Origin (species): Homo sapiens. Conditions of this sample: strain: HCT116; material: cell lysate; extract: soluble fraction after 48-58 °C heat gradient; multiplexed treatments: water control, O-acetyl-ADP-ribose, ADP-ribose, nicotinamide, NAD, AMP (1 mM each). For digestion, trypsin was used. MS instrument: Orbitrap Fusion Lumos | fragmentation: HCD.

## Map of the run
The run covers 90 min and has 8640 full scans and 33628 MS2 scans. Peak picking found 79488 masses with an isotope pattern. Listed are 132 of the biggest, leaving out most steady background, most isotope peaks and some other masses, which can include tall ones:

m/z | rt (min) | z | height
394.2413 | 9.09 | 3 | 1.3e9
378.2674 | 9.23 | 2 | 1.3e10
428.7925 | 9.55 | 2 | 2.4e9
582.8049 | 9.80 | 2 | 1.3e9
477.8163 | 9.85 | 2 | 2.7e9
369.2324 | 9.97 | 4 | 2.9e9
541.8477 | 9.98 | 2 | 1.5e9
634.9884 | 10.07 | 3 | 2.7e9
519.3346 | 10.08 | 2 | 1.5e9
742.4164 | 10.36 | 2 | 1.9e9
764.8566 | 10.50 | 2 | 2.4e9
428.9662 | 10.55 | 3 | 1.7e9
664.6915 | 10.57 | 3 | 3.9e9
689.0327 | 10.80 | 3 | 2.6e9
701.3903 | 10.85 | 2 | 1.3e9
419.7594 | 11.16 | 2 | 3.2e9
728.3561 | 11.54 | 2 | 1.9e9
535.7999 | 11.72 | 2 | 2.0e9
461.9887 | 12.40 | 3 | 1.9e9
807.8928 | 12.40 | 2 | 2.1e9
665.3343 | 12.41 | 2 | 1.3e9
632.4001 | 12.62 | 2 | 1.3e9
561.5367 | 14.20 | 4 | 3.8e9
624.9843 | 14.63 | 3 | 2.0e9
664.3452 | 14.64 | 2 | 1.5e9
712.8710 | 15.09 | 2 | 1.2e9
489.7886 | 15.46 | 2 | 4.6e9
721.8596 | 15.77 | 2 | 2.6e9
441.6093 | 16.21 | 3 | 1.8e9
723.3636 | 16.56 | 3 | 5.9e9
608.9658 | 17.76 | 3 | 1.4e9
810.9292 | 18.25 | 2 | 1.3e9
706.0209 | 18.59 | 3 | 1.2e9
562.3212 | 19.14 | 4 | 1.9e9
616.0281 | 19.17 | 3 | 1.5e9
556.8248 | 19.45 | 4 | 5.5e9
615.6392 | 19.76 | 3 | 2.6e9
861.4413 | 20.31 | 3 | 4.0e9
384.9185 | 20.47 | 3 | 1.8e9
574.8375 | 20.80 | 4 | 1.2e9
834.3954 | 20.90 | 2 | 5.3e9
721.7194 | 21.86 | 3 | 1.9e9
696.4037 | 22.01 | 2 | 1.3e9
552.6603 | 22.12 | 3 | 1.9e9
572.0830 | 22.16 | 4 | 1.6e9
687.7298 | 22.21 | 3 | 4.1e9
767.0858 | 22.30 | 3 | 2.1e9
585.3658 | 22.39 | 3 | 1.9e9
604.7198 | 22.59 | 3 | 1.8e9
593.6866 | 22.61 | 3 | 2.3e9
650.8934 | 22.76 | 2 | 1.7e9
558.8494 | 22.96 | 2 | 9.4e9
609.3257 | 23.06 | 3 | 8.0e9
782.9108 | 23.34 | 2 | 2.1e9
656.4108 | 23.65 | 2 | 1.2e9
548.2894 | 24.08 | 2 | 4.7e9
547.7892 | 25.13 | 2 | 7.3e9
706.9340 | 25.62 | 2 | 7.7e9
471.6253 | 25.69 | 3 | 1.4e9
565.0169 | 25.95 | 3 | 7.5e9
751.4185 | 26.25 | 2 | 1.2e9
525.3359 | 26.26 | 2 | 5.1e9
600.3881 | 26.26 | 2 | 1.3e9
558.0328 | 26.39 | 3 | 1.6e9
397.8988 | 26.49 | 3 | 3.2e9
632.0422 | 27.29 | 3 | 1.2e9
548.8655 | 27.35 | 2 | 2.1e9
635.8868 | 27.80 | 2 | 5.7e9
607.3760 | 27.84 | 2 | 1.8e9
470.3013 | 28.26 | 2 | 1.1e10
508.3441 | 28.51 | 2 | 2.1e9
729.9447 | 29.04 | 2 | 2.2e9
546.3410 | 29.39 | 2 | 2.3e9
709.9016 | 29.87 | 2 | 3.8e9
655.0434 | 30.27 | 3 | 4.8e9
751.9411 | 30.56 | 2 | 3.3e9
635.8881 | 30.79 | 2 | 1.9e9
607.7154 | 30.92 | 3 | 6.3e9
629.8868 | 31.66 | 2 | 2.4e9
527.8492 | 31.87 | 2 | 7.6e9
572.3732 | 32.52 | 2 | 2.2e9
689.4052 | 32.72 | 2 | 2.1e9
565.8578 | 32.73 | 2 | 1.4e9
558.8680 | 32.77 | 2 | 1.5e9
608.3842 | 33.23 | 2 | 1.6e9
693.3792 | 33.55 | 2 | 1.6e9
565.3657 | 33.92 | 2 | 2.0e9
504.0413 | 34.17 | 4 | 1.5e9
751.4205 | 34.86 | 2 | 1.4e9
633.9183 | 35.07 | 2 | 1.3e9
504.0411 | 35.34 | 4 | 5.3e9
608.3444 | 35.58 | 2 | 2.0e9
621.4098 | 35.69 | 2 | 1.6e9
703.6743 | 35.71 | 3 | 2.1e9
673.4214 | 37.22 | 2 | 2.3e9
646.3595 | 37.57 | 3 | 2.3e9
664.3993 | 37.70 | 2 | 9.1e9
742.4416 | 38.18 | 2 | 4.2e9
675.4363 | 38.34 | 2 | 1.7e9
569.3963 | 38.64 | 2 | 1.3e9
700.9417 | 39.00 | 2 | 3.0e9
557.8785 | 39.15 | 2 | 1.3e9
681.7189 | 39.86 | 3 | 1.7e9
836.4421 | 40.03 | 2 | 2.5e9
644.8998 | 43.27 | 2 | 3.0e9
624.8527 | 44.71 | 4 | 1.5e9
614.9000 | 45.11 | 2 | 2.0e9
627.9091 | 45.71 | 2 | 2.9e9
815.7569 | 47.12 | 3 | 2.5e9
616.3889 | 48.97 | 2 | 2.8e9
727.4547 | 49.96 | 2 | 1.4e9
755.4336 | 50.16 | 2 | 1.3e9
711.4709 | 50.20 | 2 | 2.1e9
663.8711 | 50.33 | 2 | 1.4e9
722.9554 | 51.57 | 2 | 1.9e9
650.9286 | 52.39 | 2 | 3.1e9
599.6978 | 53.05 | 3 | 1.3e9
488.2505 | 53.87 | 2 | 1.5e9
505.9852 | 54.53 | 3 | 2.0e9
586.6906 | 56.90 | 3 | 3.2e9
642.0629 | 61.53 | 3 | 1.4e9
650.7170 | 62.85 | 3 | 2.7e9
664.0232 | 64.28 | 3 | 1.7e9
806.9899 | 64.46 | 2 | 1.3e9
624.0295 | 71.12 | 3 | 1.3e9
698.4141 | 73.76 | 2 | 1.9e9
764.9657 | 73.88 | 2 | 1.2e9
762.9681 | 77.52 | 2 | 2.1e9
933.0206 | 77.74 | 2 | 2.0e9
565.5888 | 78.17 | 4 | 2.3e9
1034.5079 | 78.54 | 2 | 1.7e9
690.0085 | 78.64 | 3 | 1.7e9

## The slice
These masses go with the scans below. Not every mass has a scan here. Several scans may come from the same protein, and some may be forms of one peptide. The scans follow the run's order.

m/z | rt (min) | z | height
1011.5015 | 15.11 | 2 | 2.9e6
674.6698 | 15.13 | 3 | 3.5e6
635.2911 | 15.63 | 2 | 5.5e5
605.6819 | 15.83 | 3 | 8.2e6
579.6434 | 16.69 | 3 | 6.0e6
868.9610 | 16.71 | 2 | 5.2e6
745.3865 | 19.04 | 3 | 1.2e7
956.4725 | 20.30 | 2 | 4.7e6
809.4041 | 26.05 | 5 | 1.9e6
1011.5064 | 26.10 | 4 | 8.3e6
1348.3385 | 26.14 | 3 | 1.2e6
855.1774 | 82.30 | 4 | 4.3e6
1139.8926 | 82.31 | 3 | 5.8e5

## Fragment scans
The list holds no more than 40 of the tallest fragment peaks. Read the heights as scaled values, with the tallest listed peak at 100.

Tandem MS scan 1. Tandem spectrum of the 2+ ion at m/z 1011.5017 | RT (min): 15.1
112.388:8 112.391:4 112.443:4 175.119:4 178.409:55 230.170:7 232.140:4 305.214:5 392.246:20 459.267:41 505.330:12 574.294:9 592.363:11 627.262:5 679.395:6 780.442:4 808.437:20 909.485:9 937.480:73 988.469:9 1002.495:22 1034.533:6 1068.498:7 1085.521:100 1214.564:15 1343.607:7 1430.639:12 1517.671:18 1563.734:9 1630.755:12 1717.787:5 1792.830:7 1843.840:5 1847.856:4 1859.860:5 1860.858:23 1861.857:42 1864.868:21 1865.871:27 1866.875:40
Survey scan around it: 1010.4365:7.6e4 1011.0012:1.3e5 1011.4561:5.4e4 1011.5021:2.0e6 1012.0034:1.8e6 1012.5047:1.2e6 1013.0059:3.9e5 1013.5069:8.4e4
Candidates:
#1 [TMTpro]-SLSSEEPPTSEDQVGR (confidence 0.99)
Source protein: Rho guanine nucleotide exchange factor 10 (ARHGEF10, O15013)
Explained peaks: 175.119 is y1 | 232.140 is y2 | 305.214 is tag ion | 392.246 is b1 | 459.267 is y4 | 505.330 is b2 | 574.294 is y5 | 592.363 is b3 | 627.262 is internal PPTSED | 679.395 is b4 | 780.442 is a5 | 808.437 is b5 | 909.485 is a6 | 937.480 is b6 | 988.469 is y9 | 1002.495 is prec-18(2+) | 1034.533 is b7 | 1068.498 is y10-17 | 1085.521 is y10 | 1214.564 is y11 | 1343.607 is y12 | 1430.639 is y13 | 1517.671 is y14 | 1563.734 is b12 | 1630.755 is y15

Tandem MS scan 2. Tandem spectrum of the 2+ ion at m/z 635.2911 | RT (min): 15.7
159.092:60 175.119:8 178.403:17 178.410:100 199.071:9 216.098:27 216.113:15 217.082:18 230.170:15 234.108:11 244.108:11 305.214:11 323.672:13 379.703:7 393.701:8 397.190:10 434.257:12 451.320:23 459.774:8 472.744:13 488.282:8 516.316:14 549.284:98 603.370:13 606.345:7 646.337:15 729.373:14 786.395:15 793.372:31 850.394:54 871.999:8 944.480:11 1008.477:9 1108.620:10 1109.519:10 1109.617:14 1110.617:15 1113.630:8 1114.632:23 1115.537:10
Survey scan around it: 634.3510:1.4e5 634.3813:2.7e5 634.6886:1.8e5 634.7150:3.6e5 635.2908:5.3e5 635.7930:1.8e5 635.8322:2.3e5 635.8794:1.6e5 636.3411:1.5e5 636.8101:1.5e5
Candidates:
#1 [TMTpro]-EDPM[Oxidation]GWQS (confidence 0.99)
Source protein: Anaphase-promoting complex subunit 1 (ANAPC1, Q9H1A4)
Explained peaks: 159.092 is imm W | 216.098 is y2-18 | 216.113 is internal GW-28 | 217.082 is y2-17 | 234.108 is y2 | 244.108 is internal GW | 305.214 is tag ion | 434.257 is b1 | 549.284 is b2 | 646.337 is b3 | 729.373 is b4-64 | 786.395 is b5-64 | 793.372 is b4 | 850.394 is b5

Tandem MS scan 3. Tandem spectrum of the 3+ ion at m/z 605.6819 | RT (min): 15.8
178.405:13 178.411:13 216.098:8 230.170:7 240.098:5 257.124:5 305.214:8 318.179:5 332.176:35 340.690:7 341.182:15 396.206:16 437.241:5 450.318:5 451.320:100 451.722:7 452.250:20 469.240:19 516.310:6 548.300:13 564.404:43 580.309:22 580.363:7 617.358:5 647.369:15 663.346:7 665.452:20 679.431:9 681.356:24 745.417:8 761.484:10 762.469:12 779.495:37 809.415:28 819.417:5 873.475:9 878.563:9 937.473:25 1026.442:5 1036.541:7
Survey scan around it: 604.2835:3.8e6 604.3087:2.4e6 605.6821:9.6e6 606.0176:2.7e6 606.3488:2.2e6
Candidates:
#1 [TMTpro]-M[Oxidation]QTQQVNTLK[TMTpro] (confidence 0.99)
Source protein: Rho-associated protein kinase 2 (ROCK2, O75116)
Explained peaks: 216.098 is internal NT | 257.124 is internal QQ | 305.214 is tag ion | 451.320 is y1 | 452.250 is b1 | 516.310 is b2-64 | 564.404 is y2 | 580.309 is b2 | 617.358 is b3-64 | 663.346 is b3-18 | 665.452 is y3 | 681.356 is b3 | 745.417 is b4-64 | 761.484 is y4-18 | 762.469 is y4-17 | 779.495 is y4 | 809.415 is b4 | 873.475 is b5-64 | 878.563 is y5 | 937.473 is b5 | 1036.541 is b6

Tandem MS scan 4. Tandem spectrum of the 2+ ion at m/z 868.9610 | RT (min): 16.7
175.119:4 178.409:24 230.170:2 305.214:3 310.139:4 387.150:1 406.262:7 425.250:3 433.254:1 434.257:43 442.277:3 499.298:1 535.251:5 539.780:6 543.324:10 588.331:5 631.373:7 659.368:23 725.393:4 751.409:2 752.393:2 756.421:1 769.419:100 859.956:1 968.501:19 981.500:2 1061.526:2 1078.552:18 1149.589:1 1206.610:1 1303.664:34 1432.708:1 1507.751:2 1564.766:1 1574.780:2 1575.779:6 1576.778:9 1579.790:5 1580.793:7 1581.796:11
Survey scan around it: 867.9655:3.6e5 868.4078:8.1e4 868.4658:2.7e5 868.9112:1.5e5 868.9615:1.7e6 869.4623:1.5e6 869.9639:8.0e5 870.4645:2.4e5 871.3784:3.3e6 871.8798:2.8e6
Candidates:
#1 [TMTpro]-EPGAPPDPETPAVR (confidence 0.99)
Source protein: Rho guanine nucleotide exchange factor 10 (ARHGEF10, O15013)
Explained peaks: 175.119 is y1 | 305.214 is tag ion | 310.139 is internal PPD | 406.262 is a1 | 425.250 is y4-17 | 434.257 is b1 | 442.277 is y4 | 535.251 is internal PGAPPD | 539.780 is y10(2+) | 543.324 is y5 | 588.331 is b3 | 631.373 is a4 | 659.368 is b4 | 751.409 is y7-18 | 752.393 is y7-17 | 756.421 is b5 | 769.419 is y7 | 859.956 is prec-18(2+) | 968.501 is b7 | 981.500 is y9 | 1061.526 is y10-17 | 1078.552 is y10 | 1149.589 is y11 | 1206.610 is y12 | 1303.664 is y13

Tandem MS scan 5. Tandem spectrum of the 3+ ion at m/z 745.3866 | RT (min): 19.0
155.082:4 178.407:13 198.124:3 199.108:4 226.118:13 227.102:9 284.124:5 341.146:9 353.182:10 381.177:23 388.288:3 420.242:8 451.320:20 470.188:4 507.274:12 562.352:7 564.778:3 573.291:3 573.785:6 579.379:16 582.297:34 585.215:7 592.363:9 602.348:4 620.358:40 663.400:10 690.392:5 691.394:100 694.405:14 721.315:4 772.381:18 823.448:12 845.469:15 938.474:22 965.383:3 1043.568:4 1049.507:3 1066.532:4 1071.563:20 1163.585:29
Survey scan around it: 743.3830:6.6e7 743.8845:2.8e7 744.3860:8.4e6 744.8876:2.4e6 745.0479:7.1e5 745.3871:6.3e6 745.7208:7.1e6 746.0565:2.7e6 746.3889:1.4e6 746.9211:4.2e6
Candidates:
#1 [TMTpro]-DSLAPGPEPQDEDQK[TMTpro] (confidence 0.99)
Source protein: Rho guanine nucleotide exchange factor 10 (ARHGEF10, O15013)
Explained peaks: 155.082 is internal PG | 198.124 is internal PQ-28 | 199.108 is internal PE-28 | 226.118 is internal PQ | 227.102 is internal PE | 284.124 is internal GPE | 341.146 is internal PQD | 381.177 is internal PGPE | 420.242 is b1 | 451.320 is y1 | 470.188 is internal EPQD | 507.274 is b2 | 562.352 is y2-17 | 573.291 is y7-18(2+) | 573.785 is y7-17(2+) | 579.379 is y2 | 582.297 is y7(2+) | 585.215 is internal PQDED | 592.363 is a3 | 602.348 is b3-18 | 620.358 is b3 | 663.400 is a4 | 691.394 is b4 | 694.405 is y3 | 772.381 is y11(2+) | 823.448 is y4 | 845.469 is b6 | 938.474 is y5 | 1043.568 is a8 | 1049.507 is y6-17 | 1066.532 is y6 | 1071.563 is b8 | 1163.585 is y7

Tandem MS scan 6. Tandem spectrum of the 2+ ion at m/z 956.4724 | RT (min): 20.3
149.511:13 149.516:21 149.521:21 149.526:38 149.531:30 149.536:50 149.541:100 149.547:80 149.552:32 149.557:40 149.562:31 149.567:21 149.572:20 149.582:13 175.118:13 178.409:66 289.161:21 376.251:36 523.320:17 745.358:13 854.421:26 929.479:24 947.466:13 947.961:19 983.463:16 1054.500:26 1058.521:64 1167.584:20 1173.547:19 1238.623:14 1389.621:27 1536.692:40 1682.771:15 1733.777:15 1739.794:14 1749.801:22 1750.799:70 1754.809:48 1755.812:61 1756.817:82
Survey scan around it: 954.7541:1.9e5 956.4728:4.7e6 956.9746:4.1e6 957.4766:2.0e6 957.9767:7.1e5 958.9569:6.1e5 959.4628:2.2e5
Candidates:
#1 [TMTpro]-AFSEDEALAQQENR (confidence 0.99)
Source protein: Rho GTPase-activating protein 39 (ARHGAP39, Q9C0H5)
Explained peaks: 175.118 is y1 | 289.161 is y2 | 376.251 is b1 | 523.320 is b2 | 745.358 is y6 | 854.421 is b5 | 929.479 is y8 | 947.466 is prec-18(2+) | 947.961 is prec-17(2+) | 983.463 is b6 | 1054.500 is b7 | 1058.521 is y9 | 1167.584 is b8 | 1173.547 is y10 | 1238.623 is b9 | 1389.621 is y12 | 1536.692 is y13

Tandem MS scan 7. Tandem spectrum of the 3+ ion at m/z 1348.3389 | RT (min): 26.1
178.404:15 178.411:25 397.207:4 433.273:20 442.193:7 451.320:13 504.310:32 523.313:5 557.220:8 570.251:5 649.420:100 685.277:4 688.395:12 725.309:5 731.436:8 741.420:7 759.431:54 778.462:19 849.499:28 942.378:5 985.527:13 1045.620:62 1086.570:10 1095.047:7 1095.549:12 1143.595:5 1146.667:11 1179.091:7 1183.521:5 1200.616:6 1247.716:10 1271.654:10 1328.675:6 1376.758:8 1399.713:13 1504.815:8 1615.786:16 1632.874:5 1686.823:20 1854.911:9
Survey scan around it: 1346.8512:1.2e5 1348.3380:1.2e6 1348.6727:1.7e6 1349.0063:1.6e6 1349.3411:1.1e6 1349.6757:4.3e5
Candidates:
#1 [TMTpro]-QAPSAPETGGAGASEAPAPTGGEDGAGAETTPVAEPTK[TMTpro] (confidence 0.99)
Source protein: Rho guanine nucleotide exchange factor 10 (ARHGEF10, O15013)
Explained peaks: 397.207 is internal PVAE | 433.273 is b1 | 442.193 is internal PETGG | 451.320 is y1 | 504.310 is b2 | 523.313 is y7(2+) | 557.220 is internal PTGGED | 649.420 is y3 | 688.395 is b4 | 731.436 is a5 | 741.420 is b5-18 | 759.431 is b5 | 778.462 is y4 | 849.499 is y5 | 985.527 is b7 | 1045.620 is y7 | 1086.570 is b8 | 1095.047 is y20(2+) | 1095.549 is y20(2+) 13C | 1143.595 is b9 | 1146.667 is y8 | 1179.091 is y22(2+) | 1200.616 is b10 | 1247.716 is y9 | 1271.654 is b11 | 1328.675 is b12 | 1376.758 is y10 | 1399.713 is b13 | 1504.815 is y12 | 1615.786 is b15 | 1632.874 is y14 | 1686.823 is b16 | 1854.911 is b18

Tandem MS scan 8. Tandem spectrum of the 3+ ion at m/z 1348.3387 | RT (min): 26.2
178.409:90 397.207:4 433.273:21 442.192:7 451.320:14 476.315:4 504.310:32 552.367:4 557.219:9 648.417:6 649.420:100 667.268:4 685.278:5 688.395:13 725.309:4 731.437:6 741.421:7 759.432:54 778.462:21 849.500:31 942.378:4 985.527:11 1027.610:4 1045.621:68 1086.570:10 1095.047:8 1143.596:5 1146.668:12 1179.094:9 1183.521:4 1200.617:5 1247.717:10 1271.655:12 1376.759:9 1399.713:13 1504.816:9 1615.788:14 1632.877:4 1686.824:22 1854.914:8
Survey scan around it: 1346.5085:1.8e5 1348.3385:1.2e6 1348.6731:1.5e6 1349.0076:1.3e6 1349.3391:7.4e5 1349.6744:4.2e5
The same precursor as scan 7 and at about the same time. Shared peaks include that scan's y7, y8, y9, y10, y12, y14, y20(2+) and y22(2+).
Candidates:
#1 [TMTpro]-QAPSAPETGGAGASEAPAPTGGEDGAGAETTPVAEPTK[TMTpro] (confidence 0.99)
Source protein: Rho guanine nucleotide exchange factor 10 (ARHGEF10, O15013)
Explained peaks: 397.207 is internal PVAE | 433.273 is b1 | 442.192 is internal PETGG | 451.320 is y1 | 476.315 is a2 | 504.310 is b2 | 552.367 is y2 | 557.219 is internal PTGGED | 649.420 is y3 | 688.395 is b4 | 731.437 is a5 | 741.421 is b5-18 | 759.432 is b5 | 778.462 is y4 | 849.500 is y5 | 985.527 is b7 | 1027.610 is y7-18 | 1045.621 is y7 | 1086.570 is b8 | 1095.047 is y20(2+) | 1143.596 is b9 | 1146.668 is y8 | 1179.094 is y22(2+) | 1200.617 is b10 | 1247.717 is y9 | 1271.655 is b11 | 1376.759 is y10 | 1399.713 is b13 | 1504.816 is y12 | 1615.788 is b15 | 1632.877 is y14 | 1686.824 is b16 | 1854.914 is b18

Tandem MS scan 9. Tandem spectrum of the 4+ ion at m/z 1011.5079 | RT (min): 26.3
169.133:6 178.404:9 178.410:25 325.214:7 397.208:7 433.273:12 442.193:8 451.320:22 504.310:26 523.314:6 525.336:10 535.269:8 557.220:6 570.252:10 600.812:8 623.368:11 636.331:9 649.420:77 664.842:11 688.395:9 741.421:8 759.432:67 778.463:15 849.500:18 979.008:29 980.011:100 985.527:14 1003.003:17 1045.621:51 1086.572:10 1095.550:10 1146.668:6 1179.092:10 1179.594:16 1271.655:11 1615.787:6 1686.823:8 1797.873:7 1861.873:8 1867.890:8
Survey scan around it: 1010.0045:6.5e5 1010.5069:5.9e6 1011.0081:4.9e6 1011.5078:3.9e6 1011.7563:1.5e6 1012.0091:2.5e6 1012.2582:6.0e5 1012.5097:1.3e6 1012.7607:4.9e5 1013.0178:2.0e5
Same neutral mass as scan 7, in a different charge state and at about the same time. Recurring here: that scan's y1, y3, y4, y5, y7, y7(2+), y8 and y22(2+).
Candidates:
#1 [TMTpro]-QAPSAPETGGAGASEAPAPTGGEDGAGAETTPVAEPTK[TMTpro] (confidence 0.90)
Source protein: Rho guanine nucleotide exchange factor 10 (ARHGEF10, O15013)
Explained peaks: 325.214 is y3(2+) | 397.208 is internal PVAE | 433.273 is b1 | 442.193 is internal PETGG | 451.320 is y1 | 504.310 is b2 | 523.314 is y7(2+) | 557.220 is internal PTGGED | 649.420 is y3 | 688.395 is b4 | 741.421 is b5-18 | 759.432 is b5 | 778.463 is y4 | 849.500 is y5 | 985.527 is b7 | 1045.621 is y7 | 1086.572 is b8 | 1146.668 is y8 | 1179.092 is y22(2+) | 1179.594 is y22(2+) 13C | 1271.655 is b11 | 1615.787 is b15 | 1686.823 is b16

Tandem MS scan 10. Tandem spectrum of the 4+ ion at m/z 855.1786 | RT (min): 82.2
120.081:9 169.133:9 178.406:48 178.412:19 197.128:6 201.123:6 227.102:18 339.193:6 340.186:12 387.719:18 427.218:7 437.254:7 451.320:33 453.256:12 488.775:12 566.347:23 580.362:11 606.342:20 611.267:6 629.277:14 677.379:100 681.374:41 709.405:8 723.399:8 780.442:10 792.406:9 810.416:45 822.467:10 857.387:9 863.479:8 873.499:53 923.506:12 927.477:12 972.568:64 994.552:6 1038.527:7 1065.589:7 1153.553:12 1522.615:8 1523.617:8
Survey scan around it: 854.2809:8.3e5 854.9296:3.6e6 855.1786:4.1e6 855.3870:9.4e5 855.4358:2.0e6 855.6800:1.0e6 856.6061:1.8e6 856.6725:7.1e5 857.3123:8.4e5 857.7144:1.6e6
Candidates:
#1 [TMTpro]-ETAAPVVPELSSDIDSSNFDDIEDDK[TMTpro] via the M+1 peak (confidence 0.90)
Source protein: Rho-associated protein kinase 2 (ROCK2, O75116)
Explained peaks: 120.081 is imm F | 169.133 is internal PV-28 | 197.128 is internal PV | 201.123 is internal LS | 227.102 is internal PE | 340.186 is internal PEL | 427.218 is internal PELS | 451.320 is y1 | 566.347 is y2 | 606.342 is b3 | 629.277 is internal PELSSD | 677.379 is b4 | 681.374 is y3 | 792.406 is y4-18 | 810.416 is y4 | 873.499 is b6 | 923.506 is y5 | 972.568 is b7 | 1038.527 is y6 | 1153.553 is y7

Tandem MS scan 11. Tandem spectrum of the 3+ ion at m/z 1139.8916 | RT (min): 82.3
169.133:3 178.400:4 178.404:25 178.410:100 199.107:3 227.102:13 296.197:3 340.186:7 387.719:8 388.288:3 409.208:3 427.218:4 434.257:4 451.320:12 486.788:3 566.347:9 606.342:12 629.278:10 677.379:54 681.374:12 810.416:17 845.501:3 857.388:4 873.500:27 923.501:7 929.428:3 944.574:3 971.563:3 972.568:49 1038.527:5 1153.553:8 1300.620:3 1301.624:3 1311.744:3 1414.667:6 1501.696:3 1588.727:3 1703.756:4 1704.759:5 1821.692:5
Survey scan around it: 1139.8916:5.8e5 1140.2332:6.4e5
Candidates:
#1 [TMTpro]-ETAAPVVPELSSDIDSSNFDDIEDDK[TMTpro] via the M+1 peak (confidence 0.90)
Source protein: Rho-associated protein kinase 2 (ROCK2, O75116)
Explained peaks: 199.107 is internal PE-28 | 227.102 is internal PE | 296.197 is internal PVV | 340.186 is internal PEL | 427.218 is internal PELS | 434.257 is b1 | 451.320 is y1 | 566.347 is y2 | 606.342 is b3 | 629.278 is internal PELSSD | 677.379 is b4 | 681.374 is y3 | 810.416 is y4 | 845.501 is a6 | 873.500 is b6 | 923.501 is y5 | 944.574 is a7 | 972.568 is b7 | 1038.527 is y6 | 1153.553 is y7 | 1300.620 is y8 | 1301.624 is y8 13C | 1311.744 is b10 | 1414.667 is y9 | 1501.696 is y10 | 1588.727 is y11 | 1703.756 is y12 | 1704.759 is y12 13C

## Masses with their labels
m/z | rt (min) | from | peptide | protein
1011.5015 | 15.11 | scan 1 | [TMTpro]-SLSSEEPPTSEDQVGR | ARHGEF10
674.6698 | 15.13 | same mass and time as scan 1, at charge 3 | [TMTpro]-SLSSEEPPTSEDQVGR | ARHGEF10
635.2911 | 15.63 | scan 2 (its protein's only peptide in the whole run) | [TMTpro]-EDPM[Oxidation]GWQS | ANAPC1 (rests on one peptide)
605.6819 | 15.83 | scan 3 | [TMTpro]-M[Oxidation]QTQQVNTLK[TMTpro] | ROCK2
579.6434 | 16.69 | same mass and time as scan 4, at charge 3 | [TMTpro]-EPGAPPDPETPAVR | ARHGEF10
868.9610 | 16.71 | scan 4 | [TMTpro]-EPGAPPDPETPAVR | ARHGEF10
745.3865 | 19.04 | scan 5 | [TMTpro]-DSLAPGPEPQDEDQK[TMTpro] | ARHGEF10
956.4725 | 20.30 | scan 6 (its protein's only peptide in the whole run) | [TMTpro]-AFSEDEALAQQENR | ARHGAP39 (rests on one peptide)
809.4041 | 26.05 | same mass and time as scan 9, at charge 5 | [TMTpro]-QAPSAPETGGAGASEAPAPTGGEDGAGAETTPVAEPTK[TMTpro] | ARHGEF10
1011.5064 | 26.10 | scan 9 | [TMTpro]-QAPSAPETGGAGASEAPAPTGGEDGAGAETTPVAEPTK[TMTpro] | ARHGEF10
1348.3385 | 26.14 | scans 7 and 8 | [TMTpro]-QAPSAPETGGAGASEAPAPTGGEDGAGAETTPVAEPTK[TMTpro] | ARHGEF10
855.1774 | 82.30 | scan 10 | [TMTpro]-ETAAPVVPELSSDIDSSNFDDIEDDK[TMTpro] via the M+1 peak | ROCK2
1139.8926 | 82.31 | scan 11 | [TMTpro]-ETAAPVVPELSSDIDSSNFDDIEDDK[TMTpro] via the M+1 peak | ROCK2

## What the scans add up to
- Scans 1, 4, 5, 7, 8 and 9: 4 peptides of Rho guanine nucleotide exchange factor 10 (ARHGEF10, O15013). These scans cover residues 69-106, 198-213, 971-984 and 1231-1245 of its 1369 residues.
- Scans 3, 10 and 11: 2 peptides of Rho-associated protein kinase 2 (ROCK2, O75116). These scans cover residues 366-391 and 812-821 of its 1388 residues.